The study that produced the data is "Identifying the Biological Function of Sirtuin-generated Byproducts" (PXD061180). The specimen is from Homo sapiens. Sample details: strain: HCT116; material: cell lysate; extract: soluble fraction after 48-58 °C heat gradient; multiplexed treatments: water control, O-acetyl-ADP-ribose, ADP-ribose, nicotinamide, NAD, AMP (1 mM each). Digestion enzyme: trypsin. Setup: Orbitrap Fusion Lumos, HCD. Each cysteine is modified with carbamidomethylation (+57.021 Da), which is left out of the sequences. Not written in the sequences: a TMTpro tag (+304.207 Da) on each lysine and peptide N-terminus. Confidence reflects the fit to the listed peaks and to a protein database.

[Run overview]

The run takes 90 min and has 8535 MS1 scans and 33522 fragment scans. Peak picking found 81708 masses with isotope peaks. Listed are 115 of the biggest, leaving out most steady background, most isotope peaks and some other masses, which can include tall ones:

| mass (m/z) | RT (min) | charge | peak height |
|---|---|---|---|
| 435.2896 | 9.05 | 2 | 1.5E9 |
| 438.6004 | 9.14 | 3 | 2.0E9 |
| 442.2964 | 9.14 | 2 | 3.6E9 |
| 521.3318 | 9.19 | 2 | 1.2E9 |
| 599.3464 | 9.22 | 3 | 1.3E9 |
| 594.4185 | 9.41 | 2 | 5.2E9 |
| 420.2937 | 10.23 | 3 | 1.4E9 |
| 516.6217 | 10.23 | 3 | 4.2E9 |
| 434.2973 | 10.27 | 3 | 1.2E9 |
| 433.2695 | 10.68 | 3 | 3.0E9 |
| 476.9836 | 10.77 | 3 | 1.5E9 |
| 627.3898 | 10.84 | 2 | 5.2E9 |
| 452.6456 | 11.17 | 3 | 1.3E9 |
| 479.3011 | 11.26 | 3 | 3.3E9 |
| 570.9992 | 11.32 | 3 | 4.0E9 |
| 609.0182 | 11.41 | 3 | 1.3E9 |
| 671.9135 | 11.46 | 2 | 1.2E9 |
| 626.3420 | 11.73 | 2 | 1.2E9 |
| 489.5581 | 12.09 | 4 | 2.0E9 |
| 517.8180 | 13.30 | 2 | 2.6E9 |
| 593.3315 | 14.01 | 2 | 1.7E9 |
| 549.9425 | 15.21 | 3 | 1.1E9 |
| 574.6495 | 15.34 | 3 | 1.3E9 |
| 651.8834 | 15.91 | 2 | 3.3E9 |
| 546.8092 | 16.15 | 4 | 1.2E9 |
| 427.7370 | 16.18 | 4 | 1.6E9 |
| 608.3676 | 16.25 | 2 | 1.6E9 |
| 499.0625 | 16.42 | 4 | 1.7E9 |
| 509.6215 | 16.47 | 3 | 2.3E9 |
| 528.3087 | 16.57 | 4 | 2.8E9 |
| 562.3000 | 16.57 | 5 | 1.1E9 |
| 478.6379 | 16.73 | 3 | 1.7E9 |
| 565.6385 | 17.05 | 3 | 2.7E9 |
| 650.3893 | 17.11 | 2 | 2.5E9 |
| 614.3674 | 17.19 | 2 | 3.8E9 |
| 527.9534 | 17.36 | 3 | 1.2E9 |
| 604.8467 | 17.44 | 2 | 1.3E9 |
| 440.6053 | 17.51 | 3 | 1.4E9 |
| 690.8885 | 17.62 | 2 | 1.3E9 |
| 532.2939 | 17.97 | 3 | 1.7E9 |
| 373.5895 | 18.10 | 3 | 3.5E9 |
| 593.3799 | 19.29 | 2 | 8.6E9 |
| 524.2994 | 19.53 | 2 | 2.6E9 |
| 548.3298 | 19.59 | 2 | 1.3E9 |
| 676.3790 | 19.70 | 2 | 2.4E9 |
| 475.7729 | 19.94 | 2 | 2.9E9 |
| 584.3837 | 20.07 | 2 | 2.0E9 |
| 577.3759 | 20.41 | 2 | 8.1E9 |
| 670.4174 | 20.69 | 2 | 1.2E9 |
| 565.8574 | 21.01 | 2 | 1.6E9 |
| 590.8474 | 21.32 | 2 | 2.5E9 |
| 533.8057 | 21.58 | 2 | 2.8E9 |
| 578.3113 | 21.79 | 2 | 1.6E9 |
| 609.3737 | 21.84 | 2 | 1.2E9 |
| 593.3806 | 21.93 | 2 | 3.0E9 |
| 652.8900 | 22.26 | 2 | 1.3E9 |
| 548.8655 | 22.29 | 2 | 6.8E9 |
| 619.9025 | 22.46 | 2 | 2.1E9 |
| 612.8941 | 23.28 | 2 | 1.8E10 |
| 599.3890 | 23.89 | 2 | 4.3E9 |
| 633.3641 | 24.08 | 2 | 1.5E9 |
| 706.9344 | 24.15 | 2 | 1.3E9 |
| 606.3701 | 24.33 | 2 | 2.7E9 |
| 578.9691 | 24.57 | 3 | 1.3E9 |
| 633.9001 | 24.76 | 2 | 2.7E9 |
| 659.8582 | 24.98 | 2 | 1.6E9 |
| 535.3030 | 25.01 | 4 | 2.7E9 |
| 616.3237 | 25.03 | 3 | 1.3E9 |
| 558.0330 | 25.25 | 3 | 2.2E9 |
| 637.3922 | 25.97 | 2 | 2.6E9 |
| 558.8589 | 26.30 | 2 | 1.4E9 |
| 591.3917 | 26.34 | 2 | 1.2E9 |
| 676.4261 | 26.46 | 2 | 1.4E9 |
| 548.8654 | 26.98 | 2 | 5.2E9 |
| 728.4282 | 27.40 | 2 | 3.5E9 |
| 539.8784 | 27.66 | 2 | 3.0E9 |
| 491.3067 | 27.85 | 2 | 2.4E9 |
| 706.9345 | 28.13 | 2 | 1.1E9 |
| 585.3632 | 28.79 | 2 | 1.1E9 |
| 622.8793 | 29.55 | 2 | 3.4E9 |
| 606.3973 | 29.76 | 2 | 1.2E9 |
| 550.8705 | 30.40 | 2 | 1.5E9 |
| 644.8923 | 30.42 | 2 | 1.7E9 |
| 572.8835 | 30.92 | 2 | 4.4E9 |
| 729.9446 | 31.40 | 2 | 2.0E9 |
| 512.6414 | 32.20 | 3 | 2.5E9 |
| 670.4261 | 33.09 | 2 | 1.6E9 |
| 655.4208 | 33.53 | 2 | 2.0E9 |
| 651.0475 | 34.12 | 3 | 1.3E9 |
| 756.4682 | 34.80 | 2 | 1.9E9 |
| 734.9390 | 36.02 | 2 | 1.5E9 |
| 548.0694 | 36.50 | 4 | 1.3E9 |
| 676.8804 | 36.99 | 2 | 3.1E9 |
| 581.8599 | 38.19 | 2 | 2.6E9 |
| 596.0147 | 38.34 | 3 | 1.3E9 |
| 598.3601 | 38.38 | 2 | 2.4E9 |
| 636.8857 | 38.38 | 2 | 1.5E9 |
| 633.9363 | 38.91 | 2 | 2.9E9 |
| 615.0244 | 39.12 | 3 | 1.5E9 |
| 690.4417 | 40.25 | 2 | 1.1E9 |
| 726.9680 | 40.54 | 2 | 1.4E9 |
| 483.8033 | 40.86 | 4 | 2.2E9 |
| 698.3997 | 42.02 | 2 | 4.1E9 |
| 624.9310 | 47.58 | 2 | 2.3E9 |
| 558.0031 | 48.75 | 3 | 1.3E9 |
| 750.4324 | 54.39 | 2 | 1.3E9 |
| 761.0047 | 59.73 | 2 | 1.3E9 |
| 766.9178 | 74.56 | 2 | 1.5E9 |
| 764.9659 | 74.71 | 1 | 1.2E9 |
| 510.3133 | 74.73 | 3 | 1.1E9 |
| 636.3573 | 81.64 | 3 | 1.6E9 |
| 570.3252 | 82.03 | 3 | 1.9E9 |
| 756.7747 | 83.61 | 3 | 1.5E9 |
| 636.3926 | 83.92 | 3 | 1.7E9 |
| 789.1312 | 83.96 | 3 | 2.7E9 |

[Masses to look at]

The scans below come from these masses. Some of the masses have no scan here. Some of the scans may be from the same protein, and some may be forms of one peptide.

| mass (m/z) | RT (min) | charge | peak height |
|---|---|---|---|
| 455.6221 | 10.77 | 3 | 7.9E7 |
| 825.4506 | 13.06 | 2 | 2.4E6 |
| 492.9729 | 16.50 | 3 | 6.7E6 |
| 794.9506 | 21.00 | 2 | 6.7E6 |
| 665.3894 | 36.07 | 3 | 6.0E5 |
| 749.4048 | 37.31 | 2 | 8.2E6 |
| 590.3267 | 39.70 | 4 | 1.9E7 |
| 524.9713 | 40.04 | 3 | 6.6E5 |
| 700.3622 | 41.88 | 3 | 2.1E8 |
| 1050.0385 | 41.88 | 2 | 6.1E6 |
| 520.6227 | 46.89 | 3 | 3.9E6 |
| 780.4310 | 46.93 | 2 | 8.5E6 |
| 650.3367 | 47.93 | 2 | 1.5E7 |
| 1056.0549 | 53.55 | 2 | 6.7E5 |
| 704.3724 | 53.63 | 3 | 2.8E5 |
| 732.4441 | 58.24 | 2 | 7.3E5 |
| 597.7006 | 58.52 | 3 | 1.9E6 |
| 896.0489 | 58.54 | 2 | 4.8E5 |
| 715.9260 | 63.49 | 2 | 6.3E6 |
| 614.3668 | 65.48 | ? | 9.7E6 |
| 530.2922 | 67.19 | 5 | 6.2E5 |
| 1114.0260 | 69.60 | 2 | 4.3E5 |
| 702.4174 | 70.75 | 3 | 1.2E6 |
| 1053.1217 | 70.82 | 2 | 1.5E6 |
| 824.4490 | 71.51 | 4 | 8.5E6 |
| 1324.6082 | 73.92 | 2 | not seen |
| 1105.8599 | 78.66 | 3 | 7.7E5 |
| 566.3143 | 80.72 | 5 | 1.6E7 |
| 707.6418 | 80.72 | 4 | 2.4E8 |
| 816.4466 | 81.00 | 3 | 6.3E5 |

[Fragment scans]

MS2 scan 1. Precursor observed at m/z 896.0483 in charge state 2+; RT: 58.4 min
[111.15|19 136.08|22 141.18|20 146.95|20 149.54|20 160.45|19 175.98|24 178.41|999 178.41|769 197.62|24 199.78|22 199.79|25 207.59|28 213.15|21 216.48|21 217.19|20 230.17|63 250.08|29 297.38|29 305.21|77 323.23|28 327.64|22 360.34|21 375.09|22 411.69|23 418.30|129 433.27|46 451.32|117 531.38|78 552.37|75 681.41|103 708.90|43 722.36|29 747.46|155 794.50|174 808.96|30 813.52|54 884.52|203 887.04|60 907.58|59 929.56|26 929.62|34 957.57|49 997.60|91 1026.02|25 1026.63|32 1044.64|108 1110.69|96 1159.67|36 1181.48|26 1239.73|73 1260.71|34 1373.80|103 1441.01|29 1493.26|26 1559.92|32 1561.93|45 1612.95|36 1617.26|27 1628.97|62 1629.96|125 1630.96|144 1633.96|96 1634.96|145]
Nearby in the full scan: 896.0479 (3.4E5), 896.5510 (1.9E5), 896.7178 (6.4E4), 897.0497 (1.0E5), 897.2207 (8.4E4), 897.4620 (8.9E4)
Peak annotations:
cleaved tag 305.21
b1+ 418.30
y1+ 451.32
b2+ 531.38
y2+ 552.37
y3+ 681.41
b4+ 747.46
y4+ 794.50
b5+ 884.52
precursor-H2O++ 887.04
y5+ 907.58
b6+ 997.60
y6-H2O+ 1026.63
y6+ 1044.64
b7+ 1110.69
y7+ 1159.67
b8+ 1239.73
y8+ 1260.71
y9+ 1373.80
Match: ILTDHILETK
Chance of being right: 0.99
Other possibilities: none close
Protein: Cytoplasmic FMR1-interacting protein 1 (CYFIP1, Q7L576) (or a close relative)

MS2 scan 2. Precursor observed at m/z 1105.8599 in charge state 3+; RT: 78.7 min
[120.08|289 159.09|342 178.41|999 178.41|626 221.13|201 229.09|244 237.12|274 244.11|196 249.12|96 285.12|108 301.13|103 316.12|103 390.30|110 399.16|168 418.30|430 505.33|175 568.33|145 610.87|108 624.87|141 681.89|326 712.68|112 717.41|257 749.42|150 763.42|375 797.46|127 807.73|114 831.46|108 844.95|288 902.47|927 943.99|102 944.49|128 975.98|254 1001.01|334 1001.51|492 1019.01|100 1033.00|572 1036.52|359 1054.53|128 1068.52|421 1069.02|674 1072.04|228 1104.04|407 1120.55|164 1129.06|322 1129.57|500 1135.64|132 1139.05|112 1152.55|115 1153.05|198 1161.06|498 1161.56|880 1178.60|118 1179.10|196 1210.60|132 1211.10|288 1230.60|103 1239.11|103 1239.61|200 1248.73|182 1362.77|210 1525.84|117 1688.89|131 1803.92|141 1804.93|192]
Peak annotations:
imm F 120.08
imm W 159.09
TF-CO internal 221.13
NN internal 229.09
y2+ 237.12
GW internal 244.11
TF internal 249.12
WN internal 301.13
NNS internal 316.12
a1+ 390.30
b1+ 418.30
b2+ 505.33
b7++ 568.33
b8++ 624.87
b9++ 681.89
b4+ 717.41
b10++ 763.42
b11++ 844.95
b12++ 902.47
b13++ 975.98
b14++ 1033.00
b15++ 1068.52
b15++ isotope 1069.02
b16++ 1104.04
b7+ 1135.64
b17-NH3++ 1152.55
b17-NH3++ isotope 1153.05
b17++ 1161.06
b17++ isotope 1161.56
b18++ 1210.60
b18++ isotope 1211.10
b19-NH3++ 1230.60
b19++ 1239.11
b19++ isotope 1239.61
b8+ 1248.73
b9+ 1362.77
b10+ 1525.84
b11+ 1688.89
b12+ 1803.92
b12+ isotope 1804.93
Match: ISPDRVYINYYDM(ox)NAANVGWNNSTFA
Chance of being right: 0.99
Other possibilities: none close
Protein: Macrophage migration inhibitory factor (MIF, P14174)

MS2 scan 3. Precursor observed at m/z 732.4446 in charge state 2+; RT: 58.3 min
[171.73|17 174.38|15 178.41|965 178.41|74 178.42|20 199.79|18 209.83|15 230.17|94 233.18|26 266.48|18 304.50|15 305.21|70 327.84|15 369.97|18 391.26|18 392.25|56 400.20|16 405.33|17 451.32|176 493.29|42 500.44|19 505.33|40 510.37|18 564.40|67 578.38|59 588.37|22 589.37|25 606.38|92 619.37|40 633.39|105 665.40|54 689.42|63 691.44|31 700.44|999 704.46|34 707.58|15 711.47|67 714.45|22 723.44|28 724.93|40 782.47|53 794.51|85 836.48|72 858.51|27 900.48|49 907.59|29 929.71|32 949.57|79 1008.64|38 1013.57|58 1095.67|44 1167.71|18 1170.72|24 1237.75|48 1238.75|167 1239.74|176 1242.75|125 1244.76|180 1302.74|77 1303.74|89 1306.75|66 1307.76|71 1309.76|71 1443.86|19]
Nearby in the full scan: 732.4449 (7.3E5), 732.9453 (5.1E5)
Peak annotations:
cleaved tag 305.21
b1+ 392.25
y1+ 451.32
b2+ 493.29
y2+ 564.40
a3+ 578.38
b3-H2O+ 588.37
b3+ 606.38
b4-CH4SO+ 689.42
precursor-CH4SO++ 700.44
y3+ 711.47
precursor-H2O++ 723.44
y4-CH4SO+ 794.51
b5-CH4SO+ 836.48
y4+ 858.51
b5+ 900.48
y5-CH4SO+ 907.59
b6-CH4SO+ 949.57
y6-CH4SO+ 1008.64
b6+ 1013.57
Match: STLM(ox)FLK
Chance of being right: 0.90
Other possibilities: none close
Protein: Protein N-terminal asparagine amidohydrolase (NTAN1, Q96AB6)

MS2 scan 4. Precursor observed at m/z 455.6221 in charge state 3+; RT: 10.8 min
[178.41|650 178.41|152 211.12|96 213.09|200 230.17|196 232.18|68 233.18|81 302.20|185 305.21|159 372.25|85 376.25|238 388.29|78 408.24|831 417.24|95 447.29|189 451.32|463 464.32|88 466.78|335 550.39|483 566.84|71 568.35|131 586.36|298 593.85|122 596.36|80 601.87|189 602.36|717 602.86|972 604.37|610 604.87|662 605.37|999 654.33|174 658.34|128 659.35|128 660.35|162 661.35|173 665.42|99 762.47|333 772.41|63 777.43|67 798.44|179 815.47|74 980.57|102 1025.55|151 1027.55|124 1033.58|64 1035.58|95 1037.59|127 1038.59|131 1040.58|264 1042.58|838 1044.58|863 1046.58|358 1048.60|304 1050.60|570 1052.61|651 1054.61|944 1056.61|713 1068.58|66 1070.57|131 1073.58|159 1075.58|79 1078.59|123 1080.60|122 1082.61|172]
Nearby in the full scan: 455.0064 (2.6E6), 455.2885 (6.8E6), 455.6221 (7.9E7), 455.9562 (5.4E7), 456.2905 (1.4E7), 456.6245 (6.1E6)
Peak annotations:
b3++ 302.20
cleaved tag 305.21
b1+ 376.25
b5++ 408.24
b2+ 447.29
y1+ 451.32
y2+ 550.39
b3-NH3+ 586.36
y3+ 665.42
y4+ 762.47
b5-NH3+ 798.44
b5+ 815.47
Match: AARPDVK
Chance of being right: 0.99
Other possibilities: none close
Protein: Alpha-adducin (ADD1, P35611)

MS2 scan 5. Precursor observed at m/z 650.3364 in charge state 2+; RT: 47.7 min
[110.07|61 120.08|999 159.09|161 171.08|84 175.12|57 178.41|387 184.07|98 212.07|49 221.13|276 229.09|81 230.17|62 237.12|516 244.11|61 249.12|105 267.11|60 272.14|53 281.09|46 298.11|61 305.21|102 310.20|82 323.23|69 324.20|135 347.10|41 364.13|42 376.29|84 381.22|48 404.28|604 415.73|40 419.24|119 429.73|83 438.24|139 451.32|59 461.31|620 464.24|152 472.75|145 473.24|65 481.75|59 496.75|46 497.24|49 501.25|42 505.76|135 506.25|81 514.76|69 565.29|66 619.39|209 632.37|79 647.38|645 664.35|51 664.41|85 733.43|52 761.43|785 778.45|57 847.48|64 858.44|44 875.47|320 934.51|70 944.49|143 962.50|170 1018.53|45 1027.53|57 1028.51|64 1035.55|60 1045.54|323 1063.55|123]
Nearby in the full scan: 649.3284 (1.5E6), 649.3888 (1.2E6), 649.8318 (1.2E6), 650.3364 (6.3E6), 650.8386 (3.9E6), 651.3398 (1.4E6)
Peak annotations:
imm F 120.08
imm W 159.09
TF-CO internal 221.13
NN internal 229.09
y2+ 237.12
GW internal 244.11
TF internal 249.12
cleaved tag 305.21
a1+ 376.29
b1+ 404.28
b2+ 461.31
a3+ 619.39
b3+ 647.38
a4+ 733.43
b4+ 761.43
a5+ 847.48
b5-NH3+ 858.44
b5+ 875.47
a6+ 934.51
b6-H2O+ 944.49
b6+ 962.50
a7+ 1035.55
b7-H2O+ 1045.54
b7+ 1063.55
Match: VGWNNSTFA
Chance of being right: 0.99
Other possibilities: none close
Protein: Macrophage migration inhibitory factor (MIF, P14174)

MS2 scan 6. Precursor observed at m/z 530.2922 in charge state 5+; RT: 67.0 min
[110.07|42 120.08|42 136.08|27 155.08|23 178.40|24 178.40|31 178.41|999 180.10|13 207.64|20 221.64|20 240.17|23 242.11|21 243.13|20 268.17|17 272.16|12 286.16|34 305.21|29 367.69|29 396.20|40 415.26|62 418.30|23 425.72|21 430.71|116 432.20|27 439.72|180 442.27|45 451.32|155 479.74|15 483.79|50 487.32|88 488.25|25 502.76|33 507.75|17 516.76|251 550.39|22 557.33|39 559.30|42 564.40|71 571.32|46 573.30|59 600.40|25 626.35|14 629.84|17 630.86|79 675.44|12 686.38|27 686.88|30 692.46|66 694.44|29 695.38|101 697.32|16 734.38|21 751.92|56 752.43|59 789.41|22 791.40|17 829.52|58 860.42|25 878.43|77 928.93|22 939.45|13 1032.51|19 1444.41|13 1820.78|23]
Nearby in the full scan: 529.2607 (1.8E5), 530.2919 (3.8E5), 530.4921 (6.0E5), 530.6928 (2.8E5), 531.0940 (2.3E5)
Peak annotations:
imm H 110.07
imm F 120.08
imm Y 136.08
PG internal 155.08
b1++ 221.64
GSP internal 242.11
LE internal 243.13
PGI internal 268.17
b2++ 286.16
cleaved tag 305.21
b3++ 367.69
b4++ 396.20
y4++ 415.26
b5-H2O++ 430.71
FFH internal 432.20
b5++ 439.72
b1+ 442.27
y1+ 451.32
y5++ 483.79
b6++ 488.25
b7-H2O++ 507.75
b7++ 516.76
y6++ 557.33
y2+ 564.40
b2+ 571.32
b8++ 573.30
b9++ 629.84
y7++ 630.86
y3-NH3+ 675.44
y8-H2O++ 686.38
y8-H2O++ isotope 686.88
y3+ 692.46
y8++ 695.38
b3+ 734.38
y9++ 751.92
y9++ isotope 752.43
b4+ 791.40
y4+ 829.52
b5-H2O+ 860.42
b5+ 878.43
b7+ 1032.51
Match: HEYGSPGILEFFHHQLK
Chance of being right: 0.99
Other possibilities: none close
Protein: Cytoplasmic FMR1-interacting protein 1 (CYFIP1, Q7L576) (or a close relative)

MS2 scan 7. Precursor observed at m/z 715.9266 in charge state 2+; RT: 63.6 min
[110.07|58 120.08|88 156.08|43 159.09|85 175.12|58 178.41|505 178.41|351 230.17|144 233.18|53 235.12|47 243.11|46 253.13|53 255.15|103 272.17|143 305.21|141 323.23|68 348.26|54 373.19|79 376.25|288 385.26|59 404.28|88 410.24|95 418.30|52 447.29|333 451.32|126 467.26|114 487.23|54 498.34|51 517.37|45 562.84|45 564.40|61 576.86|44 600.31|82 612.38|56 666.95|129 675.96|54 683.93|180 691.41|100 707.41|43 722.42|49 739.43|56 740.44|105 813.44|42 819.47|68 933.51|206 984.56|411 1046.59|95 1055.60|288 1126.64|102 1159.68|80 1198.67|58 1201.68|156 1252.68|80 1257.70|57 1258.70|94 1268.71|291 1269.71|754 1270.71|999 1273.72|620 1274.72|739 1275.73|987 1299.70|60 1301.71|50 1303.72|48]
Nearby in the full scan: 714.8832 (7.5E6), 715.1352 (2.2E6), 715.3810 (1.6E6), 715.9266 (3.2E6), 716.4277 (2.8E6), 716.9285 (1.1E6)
Peak annotations:
imm F 120.08
y1+ 175.12
y2-NH3+ 255.15
y2+ 272.17
cleaved tag 305.21
a1+ 348.26
PFQ internal 373.19
b1+ 376.25
y3+ 385.26
b2+ 447.29
PFQN internal 487.23
y4+ 498.34
PFQNI internal 600.31
y5+ 612.38
b4+ 691.41
precursor-NH3++ 707.41
y6+ 740.44
b5+ 819.47
b6+ 933.51
y8+ 984.56
b7+ 1046.59
y9+ 1055.60
b8+ 1159.68
Match: AAPFQNILPR
Chance of being right: 0.99
Other possibilities: none close
Protein: Cytoplasmic FMR1-interacting protein 1 (CYFIP1, Q7L576) (or a close relative)

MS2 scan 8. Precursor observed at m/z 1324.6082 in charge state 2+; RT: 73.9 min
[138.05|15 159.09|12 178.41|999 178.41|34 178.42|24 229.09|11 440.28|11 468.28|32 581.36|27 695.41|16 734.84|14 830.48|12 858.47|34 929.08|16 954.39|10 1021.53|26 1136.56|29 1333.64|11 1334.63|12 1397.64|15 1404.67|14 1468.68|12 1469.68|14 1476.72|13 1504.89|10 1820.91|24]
Against scan 2, this peptide measures about 667.36 Da lighter. Moved by the same mass: scan 2's b7+ to 468.28 (b1+ here), b8+ to 581.36 (b2+ here), b9+ to 695.41 (b3+ here), b10+ to 858.47 (b4+ here), b11+ to 1021.53 (b5+ here).
Peak annotations:
imm W 159.09
a1+ 440.28
b1+ 468.28
b2+ 581.36
b3+ 695.41
a4+ 830.48
b4+ 858.47
b5+ 1021.53
b6+ 1136.56
b8-CH4SO+ 1333.64
b8-CH4SO+ isotope 1334.63
b8+ 1397.64
b9+ 1468.68
b9+ isotope 1469.68
Match: YINYYDM(ox)NAANVGWNNSTFA
Chance of being right: 0.90
Other possibilities: none close
Protein: Macrophage migration inhibitory factor (MIF, P14174)

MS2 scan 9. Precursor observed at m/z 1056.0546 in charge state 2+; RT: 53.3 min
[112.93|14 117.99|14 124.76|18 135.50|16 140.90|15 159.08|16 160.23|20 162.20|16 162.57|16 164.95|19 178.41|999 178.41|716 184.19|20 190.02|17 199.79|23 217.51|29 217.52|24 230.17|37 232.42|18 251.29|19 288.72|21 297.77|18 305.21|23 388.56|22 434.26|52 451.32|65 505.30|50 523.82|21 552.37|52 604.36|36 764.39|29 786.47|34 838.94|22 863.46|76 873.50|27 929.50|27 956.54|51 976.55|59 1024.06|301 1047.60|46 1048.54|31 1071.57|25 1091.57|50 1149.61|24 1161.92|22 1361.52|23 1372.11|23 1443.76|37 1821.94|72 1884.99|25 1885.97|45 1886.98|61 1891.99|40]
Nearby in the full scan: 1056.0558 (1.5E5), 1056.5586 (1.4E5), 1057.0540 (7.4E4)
Peak annotations:
cleaved tag 305.21
b1+ 434.26
y1+ 451.32
b2+ 505.30
y2+ 552.37
b3+ 604.36
b4+ 764.39
y4+ 786.47
b5+ 863.46
y5+ 873.50
y6-CH4SO+ 956.54
b6+ 976.55
precursor-CH4SO++ 1024.06
y7-CH4SO+ 1071.57
b7+ 1091.57
y10-CH4SO+ 1443.76
Match: EAVCVIDM(ox)SSFTK
Chance of being right: 0.90
Other possibilities: none close
Protein: Pyruvate dehydrogenase phosphatase regulatory subunit, mitochondrial (PDPR, Q8NCN5)

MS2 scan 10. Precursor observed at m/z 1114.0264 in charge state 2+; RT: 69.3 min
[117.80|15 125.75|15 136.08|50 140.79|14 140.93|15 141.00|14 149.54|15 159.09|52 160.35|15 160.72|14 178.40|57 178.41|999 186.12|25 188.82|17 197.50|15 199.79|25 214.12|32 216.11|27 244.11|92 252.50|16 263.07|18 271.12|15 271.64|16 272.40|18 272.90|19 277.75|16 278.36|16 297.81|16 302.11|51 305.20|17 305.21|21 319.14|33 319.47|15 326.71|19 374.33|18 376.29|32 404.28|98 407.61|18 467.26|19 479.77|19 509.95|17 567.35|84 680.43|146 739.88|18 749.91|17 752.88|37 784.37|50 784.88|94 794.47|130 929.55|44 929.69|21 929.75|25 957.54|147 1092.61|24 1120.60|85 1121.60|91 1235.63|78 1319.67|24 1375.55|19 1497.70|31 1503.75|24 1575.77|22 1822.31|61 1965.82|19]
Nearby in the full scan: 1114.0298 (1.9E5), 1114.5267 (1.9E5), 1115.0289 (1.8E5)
Peak annotations:
imm Y 136.08
imm W 159.09
y2-NH3+ 302.11
cleaved tag 305.21
y2+ 319.14
a1+ 376.29
b1+ 404.28
b2+ 567.35
b3+ 680.43
b4+ 794.47
a5+ 929.55
b5+ 957.54
a6+ 1092.61
b6+ 1120.60
b6+ isotope 1121.60
b7+ 1235.63
b10-CH4SO+ 1503.75
Match: VYINYYDM(ox)NAANVGWN
Chance of being right: 0.99
Other possibilities: none close
Protein: Macrophage migration inhibitory factor (MIF, P14174)

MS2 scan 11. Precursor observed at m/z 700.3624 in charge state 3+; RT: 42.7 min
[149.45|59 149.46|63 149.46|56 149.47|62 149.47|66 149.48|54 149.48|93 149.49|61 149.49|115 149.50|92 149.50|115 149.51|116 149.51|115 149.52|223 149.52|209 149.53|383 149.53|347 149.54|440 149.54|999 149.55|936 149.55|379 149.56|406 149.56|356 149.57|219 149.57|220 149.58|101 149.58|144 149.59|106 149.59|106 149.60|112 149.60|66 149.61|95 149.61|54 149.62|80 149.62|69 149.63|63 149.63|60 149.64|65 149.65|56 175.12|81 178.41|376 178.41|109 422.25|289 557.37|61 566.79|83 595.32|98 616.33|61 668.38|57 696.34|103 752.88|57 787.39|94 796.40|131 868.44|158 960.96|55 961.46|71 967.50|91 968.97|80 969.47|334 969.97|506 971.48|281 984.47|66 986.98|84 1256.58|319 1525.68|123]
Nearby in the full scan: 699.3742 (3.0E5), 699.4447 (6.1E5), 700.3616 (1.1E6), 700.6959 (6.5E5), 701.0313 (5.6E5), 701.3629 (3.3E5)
Peak annotations:
y1+ 175.12
b5++ 422.25
b2-NH3+ 557.37
b7++ 566.79
y5+ 595.32
b8++ 616.33
b9++ 696.34
b10++ 752.88
b11-H2O++ 787.39
b11++ 796.40
y7+ 868.44
y8+ 967.50
y10+ 1256.58
y13+ 1525.68
Match: LRPGDCEVCISYLGR
Chance of being right: 0.99
Other possibilities: none close
Protein: Mesencephalic astrocyte-derived neurotrophic factor (MANF, P55145)

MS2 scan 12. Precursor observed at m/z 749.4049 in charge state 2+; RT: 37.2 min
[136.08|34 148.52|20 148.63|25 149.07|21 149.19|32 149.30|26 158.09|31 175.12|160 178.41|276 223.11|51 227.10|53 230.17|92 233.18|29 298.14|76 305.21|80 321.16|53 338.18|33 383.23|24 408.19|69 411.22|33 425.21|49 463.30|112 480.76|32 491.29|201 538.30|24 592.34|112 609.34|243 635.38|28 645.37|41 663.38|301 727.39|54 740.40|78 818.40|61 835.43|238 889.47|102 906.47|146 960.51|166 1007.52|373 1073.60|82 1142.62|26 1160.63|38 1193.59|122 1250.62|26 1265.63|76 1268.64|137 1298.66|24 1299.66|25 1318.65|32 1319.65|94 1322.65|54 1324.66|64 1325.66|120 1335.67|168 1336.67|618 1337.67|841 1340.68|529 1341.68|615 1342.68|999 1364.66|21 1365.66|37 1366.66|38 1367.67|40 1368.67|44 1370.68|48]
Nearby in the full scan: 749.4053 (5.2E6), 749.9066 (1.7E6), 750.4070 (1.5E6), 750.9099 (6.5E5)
Peak annotations:
imm Y 136.08
y1-NH3+ 158.09
y1+ 175.12
APE internal 298.14
cleaved tag 305.21
y2-NH3+ 321.16
y2+ 338.18
y3-NH3+ 408.19
PEAI internal 411.22
y3+ 425.21
a1+ 463.30
b1+ 491.29
y4+ 538.30
b2+ 592.34
y5+ 609.34
a3+ 635.38
b3-H2O+ 645.37
b3+ 663.38
precursor-H2O++ 740.40
y7-NH3+ 818.40
y7+ 835.43
b5+ 889.47
y8+ 906.47
b6+ 960.51
y9+ 1007.52
b7+ 1073.60
b8-H2O+ 1142.62
b8+ 1160.63
Match: WTAPEAISYR
Chance of being right: 0.99
Other possibilities: none close
Protein: Ephrin type-A receptor 2 (EPHA2, P29317)

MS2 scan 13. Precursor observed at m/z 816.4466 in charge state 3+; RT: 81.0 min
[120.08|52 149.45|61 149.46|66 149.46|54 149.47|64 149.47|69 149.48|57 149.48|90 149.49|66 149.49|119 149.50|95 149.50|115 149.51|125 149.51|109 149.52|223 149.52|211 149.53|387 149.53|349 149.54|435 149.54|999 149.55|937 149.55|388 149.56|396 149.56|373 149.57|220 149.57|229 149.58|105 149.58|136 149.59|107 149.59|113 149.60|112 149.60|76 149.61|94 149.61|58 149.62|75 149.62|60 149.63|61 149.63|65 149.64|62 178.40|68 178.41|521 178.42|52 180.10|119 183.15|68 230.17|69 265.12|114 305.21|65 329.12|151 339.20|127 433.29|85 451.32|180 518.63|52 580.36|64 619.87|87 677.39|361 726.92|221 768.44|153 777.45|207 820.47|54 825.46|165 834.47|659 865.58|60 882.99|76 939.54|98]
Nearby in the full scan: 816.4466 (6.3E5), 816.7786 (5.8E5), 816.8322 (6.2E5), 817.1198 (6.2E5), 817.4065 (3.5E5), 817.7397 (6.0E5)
Peak annotations:
imm F 120.08
y2-CH4SO+ 265.12
cleaved tag 305.21
y2+ 329.12
PLQ internal 339.20
b2++ 433.29
b5++ 619.87
b6++ 677.39
b7++ 726.92
b8-H2O++ 768.44
b8++ 777.45
b9-H2O++ 825.46
b9++ 834.47
b2+ 865.58
b10++ 882.99
b11++ 939.54
Match: KQPFEDVTNPLQIM(ox)Y
Chance of being right: 0.99
Other possibilities: none close
Protein: Receptor-interacting serine/threonine-protein kinase 2 (RIPK2, O43353)

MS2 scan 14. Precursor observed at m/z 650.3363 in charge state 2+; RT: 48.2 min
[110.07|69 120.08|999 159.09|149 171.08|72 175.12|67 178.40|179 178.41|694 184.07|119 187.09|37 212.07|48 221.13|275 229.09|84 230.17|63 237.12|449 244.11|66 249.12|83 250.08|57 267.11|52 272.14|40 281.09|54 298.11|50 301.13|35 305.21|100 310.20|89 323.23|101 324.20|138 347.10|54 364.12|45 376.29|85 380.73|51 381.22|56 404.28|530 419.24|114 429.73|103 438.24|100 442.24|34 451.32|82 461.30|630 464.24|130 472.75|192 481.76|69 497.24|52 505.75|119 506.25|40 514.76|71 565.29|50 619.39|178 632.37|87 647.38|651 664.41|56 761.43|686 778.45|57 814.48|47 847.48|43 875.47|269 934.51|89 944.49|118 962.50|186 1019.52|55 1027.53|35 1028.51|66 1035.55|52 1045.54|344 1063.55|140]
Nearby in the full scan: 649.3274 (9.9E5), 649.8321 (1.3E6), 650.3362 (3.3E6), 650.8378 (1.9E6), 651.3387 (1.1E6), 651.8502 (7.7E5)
The same precursor as scan 5 and at about the same time. Recurring here: that scan's b1+, b2+, b3+, b4+, b5+, b6+, b7+ and y2+.
Peak annotations:
imm F 120.08
imm W 159.09
TF-CO internal 221.13
NN internal 229.09
y2+ 237.12
GW internal 244.11
TF internal 249.12
WN internal 301.13
cleaved tag 305.21
a1+ 376.29
b1+ 404.28
b2+ 461.30
a3+ 619.39
b3+ 647.38
b4+ 761.43
a5+ 847.48
b5+ 875.47
a6+ 934.51
b6-H2O+ 944.49
b6+ 962.50
a7+ 1035.55
b7-H2O+ 1045.54
b7+ 1063.55
Match: VGWNNSTFA
Chance of being right: 0.99
Other possibilities: none close
Protein: Macrophage migration inhibitory factor (MIF, P14174)

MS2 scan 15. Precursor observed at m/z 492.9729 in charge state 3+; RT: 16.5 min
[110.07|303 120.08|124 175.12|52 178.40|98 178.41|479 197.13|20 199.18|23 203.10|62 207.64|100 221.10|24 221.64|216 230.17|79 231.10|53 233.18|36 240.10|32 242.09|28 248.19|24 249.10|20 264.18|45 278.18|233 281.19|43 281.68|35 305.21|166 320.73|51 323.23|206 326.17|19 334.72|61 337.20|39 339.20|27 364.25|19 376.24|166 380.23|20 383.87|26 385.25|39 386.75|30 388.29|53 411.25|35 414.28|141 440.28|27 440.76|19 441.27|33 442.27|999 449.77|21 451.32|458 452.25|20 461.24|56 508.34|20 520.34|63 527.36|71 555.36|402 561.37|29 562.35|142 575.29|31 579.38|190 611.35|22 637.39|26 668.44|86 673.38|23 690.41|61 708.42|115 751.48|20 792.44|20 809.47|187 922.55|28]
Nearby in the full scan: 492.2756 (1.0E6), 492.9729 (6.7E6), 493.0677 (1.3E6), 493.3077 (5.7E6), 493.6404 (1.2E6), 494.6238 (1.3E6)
Peak annotations:
imm H 110.07
TE-CO internal 203.10
b1++ 221.64
TE internal 231.10
b2++ 278.18
y2-NH3++ 281.68
cleaved tag 305.21
b3++ 334.72
b4-H2O++ 376.24
b4++ 385.25
a1+ 414.28
b5-H2O++ 440.76
b1+ 442.27
b5++ 449.77
y1+ 451.32
a2+ 527.36
b2+ 555.36
y2-H2O+ 561.37
y2-NH3+ 562.35
y2+ 579.38
b3+ 668.44
y3-H2O+ 690.41
y3+ 708.42
b4-H2O+ 751.48
y4-NH3+ 792.44
y4+ 809.47
y5+ 922.55
Match: HLITEQK
Chance of being right: 0.75
Other possibilities: none close

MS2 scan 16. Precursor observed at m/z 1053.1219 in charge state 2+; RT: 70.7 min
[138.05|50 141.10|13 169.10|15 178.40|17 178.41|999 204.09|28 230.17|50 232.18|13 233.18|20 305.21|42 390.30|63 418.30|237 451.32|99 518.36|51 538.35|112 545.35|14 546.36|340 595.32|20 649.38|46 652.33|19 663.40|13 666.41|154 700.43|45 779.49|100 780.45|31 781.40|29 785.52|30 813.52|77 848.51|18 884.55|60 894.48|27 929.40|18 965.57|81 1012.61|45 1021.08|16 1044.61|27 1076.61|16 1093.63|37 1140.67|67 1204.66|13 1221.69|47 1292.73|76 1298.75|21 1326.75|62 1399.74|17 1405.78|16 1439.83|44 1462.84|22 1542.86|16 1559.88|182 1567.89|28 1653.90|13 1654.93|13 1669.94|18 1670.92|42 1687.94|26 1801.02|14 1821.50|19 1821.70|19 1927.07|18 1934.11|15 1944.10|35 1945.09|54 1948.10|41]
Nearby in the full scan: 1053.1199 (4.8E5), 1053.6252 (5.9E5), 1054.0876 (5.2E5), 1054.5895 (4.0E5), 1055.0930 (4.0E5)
Peak annotations:
cleaved tag 305.21
a1+ 390.30
b1+ 418.30
y1+ 451.32
a2+ 518.36
y2+ 538.35
b2+ 546.36
PGIAQQ internal 595.32
y3-NH3+ 649.38
y3+ 666.41
b4+ 700.43
y4+ 779.49
y11++ 780.45
a5+ 785.52
b5+ 813.52
b6+ 884.55
y5+ 965.57
b7+ 1012.61
precursor-NH3++ 1044.61
y6-NH3+ 1076.61
y6+ 1093.63
b8+ 1140.67
y7-NH3+ 1204.66
y7+ 1221.69
y8+ 1292.73
a9+ 1298.75
b9+ 1326.75
b10+ 1439.83
y10+ 1462.84
y11-NH3+ 1542.86
y11+ 1559.88
b11+ 1567.89
b12+ 1654.93
y12-H2O+ 1669.94
y12-NH3+ 1670.92
y12+ 1687.94
Match: LQPGIAQQWIQSK
Chance of being right: 0.99
Other possibilities: none close
Protein: Receptor-interacting serine/threonine-protein kinase 2 (RIPK2, O43353)

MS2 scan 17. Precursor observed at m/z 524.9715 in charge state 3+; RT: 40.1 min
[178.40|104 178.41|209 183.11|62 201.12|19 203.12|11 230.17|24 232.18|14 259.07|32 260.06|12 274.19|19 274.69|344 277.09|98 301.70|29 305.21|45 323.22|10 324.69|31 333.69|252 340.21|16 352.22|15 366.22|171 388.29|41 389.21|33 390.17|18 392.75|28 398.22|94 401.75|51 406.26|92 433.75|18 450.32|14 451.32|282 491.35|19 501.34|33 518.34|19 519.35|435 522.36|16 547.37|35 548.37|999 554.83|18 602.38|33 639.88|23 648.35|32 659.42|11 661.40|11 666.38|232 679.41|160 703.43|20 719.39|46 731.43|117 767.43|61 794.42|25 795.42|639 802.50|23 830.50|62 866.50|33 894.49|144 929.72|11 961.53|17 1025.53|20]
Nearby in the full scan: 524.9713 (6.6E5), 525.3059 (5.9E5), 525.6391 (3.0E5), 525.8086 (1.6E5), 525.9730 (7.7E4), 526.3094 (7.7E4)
Peak annotations:
M(ox)E-H2O internal 259.07
y2++ 274.69
M(ox)E internal 277.09
cleaved tag 305.21
y3++ 340.21
LM(ox)E internal 390.17
b1+ 406.26
y1+ 451.32
a2+ 491.35
b2-H2O+ 501.34
b2+ 519.35
y2+ 548.37
b3-CH4SO+ 602.38
y3-H2O+ 661.40
b3+ 666.38
y3+ 679.41
b4-CH4SO+ 731.43
a4+ 767.43
b4+ 795.42
b5-CH4SO+ 830.50
a5+ 866.50
b5+ 894.49
b6-CH4SO+ 961.53
b6+ 1025.53
Match: TLM(ox)EVMPK
Chance of being right: 0.99
Other possibilities: none close
Protein: Cytoplasmic FMR1-interacting protein 1 (CYFIP1, Q7L576)

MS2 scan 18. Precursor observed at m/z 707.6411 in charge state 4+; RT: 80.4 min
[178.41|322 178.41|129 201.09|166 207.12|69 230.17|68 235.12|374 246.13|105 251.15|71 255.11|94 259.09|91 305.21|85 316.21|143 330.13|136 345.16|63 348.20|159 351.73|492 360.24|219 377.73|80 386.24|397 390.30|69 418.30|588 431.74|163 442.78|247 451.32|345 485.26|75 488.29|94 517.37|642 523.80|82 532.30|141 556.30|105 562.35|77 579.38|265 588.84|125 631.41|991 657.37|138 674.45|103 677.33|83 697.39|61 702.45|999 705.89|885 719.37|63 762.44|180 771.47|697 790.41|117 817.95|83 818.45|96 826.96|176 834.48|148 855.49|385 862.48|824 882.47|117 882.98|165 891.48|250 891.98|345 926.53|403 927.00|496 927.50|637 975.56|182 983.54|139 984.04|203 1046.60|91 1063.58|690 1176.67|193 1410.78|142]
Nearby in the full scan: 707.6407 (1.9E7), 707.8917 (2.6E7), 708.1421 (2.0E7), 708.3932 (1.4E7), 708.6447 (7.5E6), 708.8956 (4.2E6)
Peak annotations:
AE internal 201.09
PH-CO internal 207.12
PH internal 235.12
HI internal 251.15
EE internal 259.09
cleaved tag 305.21
AEE internal 330.13
ACL internal 345.16
LPH internal 348.20
a1+ 390.30
b1+ 418.30
y1+ 451.32
PHIH internal 485.26
b2+ 517.37
y6++ 532.30
PHIHA internal 556.30
y2-NH3+ 562.35
y2+ 579.38
y7++ 588.84
b3+ 631.41
y8++ 657.37
a4+ 674.45
b4+ 702.45
y9++ 705.89
y10++ 762.44
y11-H2O++ 817.95
y11-H2O++ isotope 818.45
y11++ 826.96
a5+ 834.48
y4+ 855.49
b5+ 862.48
y12-H2O++ 882.47
y12-H2O++ isotope 882.98
y12++ 891.48
y12++ isotope 891.98
y5+ 926.53
y13++ 927.00
y13++ isotope 927.50
b6+ 975.56
y14++ 983.54
y14++ isotope 984.04
b7+ 1046.60
y6+ 1063.58
y7+ 1176.67
y9+ 1410.78
Match: LVNACLAEELPHIHAFEQK
Chance of being right: 0.99
Other possibilities: none close
Protein: BolA-like protein 2 (BOLA2, Q9H3K6)

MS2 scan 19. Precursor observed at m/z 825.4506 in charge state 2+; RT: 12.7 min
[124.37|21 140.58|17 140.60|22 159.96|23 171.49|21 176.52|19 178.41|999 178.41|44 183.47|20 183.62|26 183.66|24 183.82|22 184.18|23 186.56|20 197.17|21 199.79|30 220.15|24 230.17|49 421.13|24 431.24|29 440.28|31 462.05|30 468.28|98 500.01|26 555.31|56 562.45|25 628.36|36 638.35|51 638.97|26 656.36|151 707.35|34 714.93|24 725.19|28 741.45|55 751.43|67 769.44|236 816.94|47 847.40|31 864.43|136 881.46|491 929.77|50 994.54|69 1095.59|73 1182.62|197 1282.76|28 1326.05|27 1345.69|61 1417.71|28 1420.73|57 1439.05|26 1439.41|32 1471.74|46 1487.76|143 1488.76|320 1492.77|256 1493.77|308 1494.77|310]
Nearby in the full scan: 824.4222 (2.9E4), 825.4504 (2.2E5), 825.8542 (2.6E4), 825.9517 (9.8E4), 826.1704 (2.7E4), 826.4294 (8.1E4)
Peak annotations:
y3+ 431.24
a1+ 440.28
b1+ 468.28
b2+ 555.31
a3+ 628.36
b3-H2O+ 638.35
b3+ 656.36
PPQQQQ internal 707.35
a4+ 741.45
b4-H2O+ 751.43
b4+ 769.44
precursor-NH3++ 816.94
y7-NH3+ 864.43
y7+ 881.46
y8+ 994.54
y9+ 1095.59
y10+ 1182.62
Match: YSTLPPQQQQR
Chance of being right: 0.99
Other possibilities: none close
Protein: ATP-dependent RNA helicase DHX15 (DHX15, O43143)

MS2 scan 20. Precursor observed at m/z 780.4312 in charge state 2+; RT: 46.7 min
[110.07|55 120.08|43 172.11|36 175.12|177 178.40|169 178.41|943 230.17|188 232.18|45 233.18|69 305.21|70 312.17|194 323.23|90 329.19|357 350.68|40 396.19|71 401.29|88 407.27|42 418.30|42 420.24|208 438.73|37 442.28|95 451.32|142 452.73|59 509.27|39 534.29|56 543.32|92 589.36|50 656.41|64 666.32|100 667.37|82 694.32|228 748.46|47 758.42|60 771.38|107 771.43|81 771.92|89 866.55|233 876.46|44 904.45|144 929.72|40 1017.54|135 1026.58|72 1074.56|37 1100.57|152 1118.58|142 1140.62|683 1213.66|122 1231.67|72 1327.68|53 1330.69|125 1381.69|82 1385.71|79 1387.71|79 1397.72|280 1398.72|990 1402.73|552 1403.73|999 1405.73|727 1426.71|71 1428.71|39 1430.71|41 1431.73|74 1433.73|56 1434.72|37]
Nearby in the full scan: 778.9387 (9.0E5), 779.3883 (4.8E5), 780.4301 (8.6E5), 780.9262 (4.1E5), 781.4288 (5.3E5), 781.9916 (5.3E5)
Peak annotations:
y1+ 175.12
cleaved tag 305.21
y3-NH3+ 312.17
y3+ 329.19
b1+ 420.24
y4+ 442.28
b2+ 534.29
y5+ 543.32
y6+ 656.41
a3+ 666.32
b3+ 694.32
precursor-H2O++ 771.43
precursor-NH3++ 771.92
y8+ 866.55
a5+ 876.46
b5+ 904.45
b6+ 1017.54
y9+ 1026.58
b7-H2O+ 1100.57
b7+ 1118.58
y10+ 1140.62
b8-H2O+ 1213.66
b8+ 1231.67
Match: DNCPLLTIPGR
Chance of being right: 0.99
Other possibilities: none close
Protein: ATP-dependent RNA helicase DHX15 (DHX15, O43143)

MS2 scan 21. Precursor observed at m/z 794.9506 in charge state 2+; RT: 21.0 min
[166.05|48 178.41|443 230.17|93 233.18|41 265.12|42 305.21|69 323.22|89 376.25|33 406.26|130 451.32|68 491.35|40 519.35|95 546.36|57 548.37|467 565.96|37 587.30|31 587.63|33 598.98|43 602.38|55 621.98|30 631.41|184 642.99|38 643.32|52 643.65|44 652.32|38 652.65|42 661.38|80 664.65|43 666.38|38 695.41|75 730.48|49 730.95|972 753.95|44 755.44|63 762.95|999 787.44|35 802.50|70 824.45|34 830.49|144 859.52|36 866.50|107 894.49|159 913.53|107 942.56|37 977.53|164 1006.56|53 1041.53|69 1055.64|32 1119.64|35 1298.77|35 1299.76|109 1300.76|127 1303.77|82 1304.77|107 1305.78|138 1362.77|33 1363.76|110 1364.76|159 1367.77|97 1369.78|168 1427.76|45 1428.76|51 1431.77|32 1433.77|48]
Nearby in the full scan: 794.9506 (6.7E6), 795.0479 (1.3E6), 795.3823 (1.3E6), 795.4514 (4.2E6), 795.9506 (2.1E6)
Compared with scan 17, the neutral mass is about 15.99 Da heavier. The peaks in common include that scan's b1+, b2+, b3+, b5+, y1+ and y2+. Moved by the same mass: scan 17's b6+ to 1041.53, y3+ to 695.41.
Peak annotations:
cleaved tag 305.21
b1+ 406.26
y1+ 451.32
a2+ 491.35
b2+ 519.35
y2+ 548.37
b3-CH4SO+ 602.38
y3-CH4SO+ 631.41
b3+ 666.38
y3+ 695.41
y4-CH4SO+ 730.48
precursor-CH4SO++ 762.95
b5-CH4SO+ 830.49
y5-CH4SO+ 859.52
a5+ 866.50
b5+ 894.49
b6-CH4SO+ 977.53
y6-CH4SO+ 1006.56
b6+ 1041.53
y7-CH4SO+ 1119.64
Match: TLM(ox)EVM(ox)PK
Chance of being right: 0.99
Other possibilities: none close
Protein: Cytoplasmic FMR1-interacting protein 1 (CYFIP1, Q7L576)

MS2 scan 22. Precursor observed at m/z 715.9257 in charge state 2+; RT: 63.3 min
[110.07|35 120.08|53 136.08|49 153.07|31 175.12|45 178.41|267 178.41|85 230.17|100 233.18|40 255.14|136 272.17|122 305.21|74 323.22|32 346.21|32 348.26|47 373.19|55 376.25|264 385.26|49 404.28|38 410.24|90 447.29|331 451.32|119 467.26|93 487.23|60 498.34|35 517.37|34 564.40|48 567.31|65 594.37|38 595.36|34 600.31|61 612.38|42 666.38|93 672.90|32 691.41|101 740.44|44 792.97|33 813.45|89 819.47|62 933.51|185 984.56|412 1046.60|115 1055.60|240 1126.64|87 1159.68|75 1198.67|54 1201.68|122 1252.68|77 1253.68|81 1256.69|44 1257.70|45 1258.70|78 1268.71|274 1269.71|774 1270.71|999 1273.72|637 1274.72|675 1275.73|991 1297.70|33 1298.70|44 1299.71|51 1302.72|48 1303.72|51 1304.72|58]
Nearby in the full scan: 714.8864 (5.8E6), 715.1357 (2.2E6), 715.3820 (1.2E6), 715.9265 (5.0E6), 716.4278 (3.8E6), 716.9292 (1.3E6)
The same precursor as scan 7 and at about the same time. Shared peaks include scan 7's y1+, y2+, y3+, y4+, y5+, y6+, y8+ and y9+.
Peak annotations:
imm F 120.08
y1+ 175.12
y2-NH3+ 255.14
y2+ 272.17
cleaved tag 305.21
a1+ 348.26
PFQ internal 373.19
b1+ 376.25
y3+ 385.26
b2+ 447.29
PFQN internal 487.23
y4+ 498.34
y5-NH3+ 595.36
PFQNI internal 600.31
y5+ 612.38
b4+ 691.41
y6+ 740.44
b5+ 819.47
b6+ 933.51
y8+ 984.56
b7+ 1046.60
y9+ 1055.60
b8+ 1159.68
Match: AAPFQNILPR
Chance of being right: 0.99
Other possibilities: none close
Protein: Cytoplasmic FMR1-interacting protein 1 (CYFIP1, Q7L576) (or a close relative)

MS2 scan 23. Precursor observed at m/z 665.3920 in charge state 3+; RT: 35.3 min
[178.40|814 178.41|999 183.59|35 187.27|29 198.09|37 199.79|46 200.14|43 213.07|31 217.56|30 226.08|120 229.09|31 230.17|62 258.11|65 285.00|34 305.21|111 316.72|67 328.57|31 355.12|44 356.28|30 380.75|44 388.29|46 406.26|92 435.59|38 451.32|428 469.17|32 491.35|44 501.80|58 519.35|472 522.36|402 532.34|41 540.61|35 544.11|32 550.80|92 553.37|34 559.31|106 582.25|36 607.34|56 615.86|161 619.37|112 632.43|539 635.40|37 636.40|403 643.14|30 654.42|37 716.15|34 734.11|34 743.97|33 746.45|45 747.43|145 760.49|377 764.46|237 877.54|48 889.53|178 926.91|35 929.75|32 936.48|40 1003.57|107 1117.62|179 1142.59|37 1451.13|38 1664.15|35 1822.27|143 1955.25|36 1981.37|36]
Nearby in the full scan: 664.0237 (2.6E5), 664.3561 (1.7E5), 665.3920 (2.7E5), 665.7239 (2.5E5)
Peak annotations:
NN internal 229.09
QE internal 258.11
cleaved tag 305.21
b1+ 406.26
y1+ 451.32
a2+ 491.35
b2+ 519.35
y2+ 522.36
y3-NH3+ 619.37
b3+ 632.43
y3+ 636.40
y4-H2O+ 746.45
y4-NH3+ 747.43
b4+ 760.49
y4+ 764.46
y5+ 877.54
b5+ 889.53
b6+ 1003.57
b7+ 1117.62
Match: TLLQENNLQNAK
Chance of being right: 0.99
Other possibilities: none close
Protein: DNA helicase B (HELB, Q8NG08)

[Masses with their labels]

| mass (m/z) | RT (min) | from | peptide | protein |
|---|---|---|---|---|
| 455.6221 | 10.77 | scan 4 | AARPDVK | ADD1 |
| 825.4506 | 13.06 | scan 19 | YSTLPPQQQQR | DHX15 |
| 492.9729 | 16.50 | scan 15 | HLITEQK (uncertain) | - |
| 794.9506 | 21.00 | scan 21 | TLM(ox)EVM(ox)PK | CYFIP1 |
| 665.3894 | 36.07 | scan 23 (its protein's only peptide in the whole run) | TLLQENNLQNAK | HELB (rests on one peptide) |
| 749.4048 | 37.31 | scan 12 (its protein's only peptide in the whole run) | WTAPEAISYR | EPHA2 (rests on one peptide) |
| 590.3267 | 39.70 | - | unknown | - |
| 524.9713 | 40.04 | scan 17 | TLM(ox)EVMPK | CYFIP1 |
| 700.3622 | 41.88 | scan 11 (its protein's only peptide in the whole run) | LRPGDCEVCISYLGR | MANF (rests on one peptide) |
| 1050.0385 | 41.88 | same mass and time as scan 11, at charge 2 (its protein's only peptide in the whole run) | LRPGDCEVCISYLGR | MANF (rests on one peptide) |
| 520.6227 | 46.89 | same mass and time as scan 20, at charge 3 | DNCPLLTIPGR | DHX15 |
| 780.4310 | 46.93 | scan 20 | DNCPLLTIPGR | DHX15 |
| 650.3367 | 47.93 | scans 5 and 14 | VGWNNSTFA | MIF |
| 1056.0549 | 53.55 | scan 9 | EAVCVIDM(ox)SSFTK | PDPR |
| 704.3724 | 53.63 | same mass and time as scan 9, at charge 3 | EAVCVIDM(ox)SSFTK | PDPR |
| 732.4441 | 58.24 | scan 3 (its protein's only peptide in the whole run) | STLM(ox)FLK | NTAN1 (rests on one peptide) |
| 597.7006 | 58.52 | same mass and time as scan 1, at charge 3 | ILTDHILETK | CYFIP1 (or a close relative) |
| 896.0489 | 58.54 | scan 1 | ILTDHILETK | CYFIP1 (or a close relative) |
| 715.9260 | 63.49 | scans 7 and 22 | AAPFQNILPR | CYFIP1 (or a close relative) |
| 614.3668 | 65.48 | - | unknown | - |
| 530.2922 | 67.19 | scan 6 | HEYGSPGILEFFHHQLK | CYFIP1 (or a close relative) |
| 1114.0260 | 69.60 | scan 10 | VYINYYDM(ox)NAANVGWN | MIF |
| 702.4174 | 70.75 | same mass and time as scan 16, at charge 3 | LQPGIAQQWIQSK | RIPK2 |
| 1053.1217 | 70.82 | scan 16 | LQPGIAQQWIQSK | RIPK2 |
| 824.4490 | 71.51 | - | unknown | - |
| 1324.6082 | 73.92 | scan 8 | YINYYDM(ox)NAANVGWNNSTFA | MIF |
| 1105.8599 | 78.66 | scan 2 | ISPDRVYINYYDM(ox)NAANVGWNNSTFA | MIF |
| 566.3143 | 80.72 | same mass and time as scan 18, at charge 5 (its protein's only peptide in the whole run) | LVNACLAEELPHIHAFEQK | BOLA2 (rests on one peptide) |
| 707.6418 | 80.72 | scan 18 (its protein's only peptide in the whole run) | LVNACLAEELPHIHAFEQK | BOLA2 (rests on one peptide) |
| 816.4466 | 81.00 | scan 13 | KQPFEDVTNPLQIM(ox)Y | RIPK2 |

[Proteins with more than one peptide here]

- Scans 1, 6, 7, 17, 21 and 22: 4 peptides of Cytoplasmic FMR1-interacting protein 1 (CYFIP1, Q7L576). These scans cover residues 647-656, 951-958, 965-981 and 1025-1034 of its 1253 residues. 3 of the peptides could also come from a close relative.
- Scans 2, 5, 8, 10 and 14: 4 peptides of Macrophage migration inhibitory factor (MIF, P14174). These scans cover residues 90-115 of its 115 residues.
- Scans 13 and 16: 2 peptides of Receptor-interacting serine/threonine-protein kinase 2 (RIPK2, O43353). These scans cover residues 226-240 and 431-443 of its 540 residues.
- Scans 19 and 20: 2 peptides of ATP-dependent RNA helicase DHX15 (DHX15, O43143). These scans cover residues 305-315 and 389-399 of its 795 residues.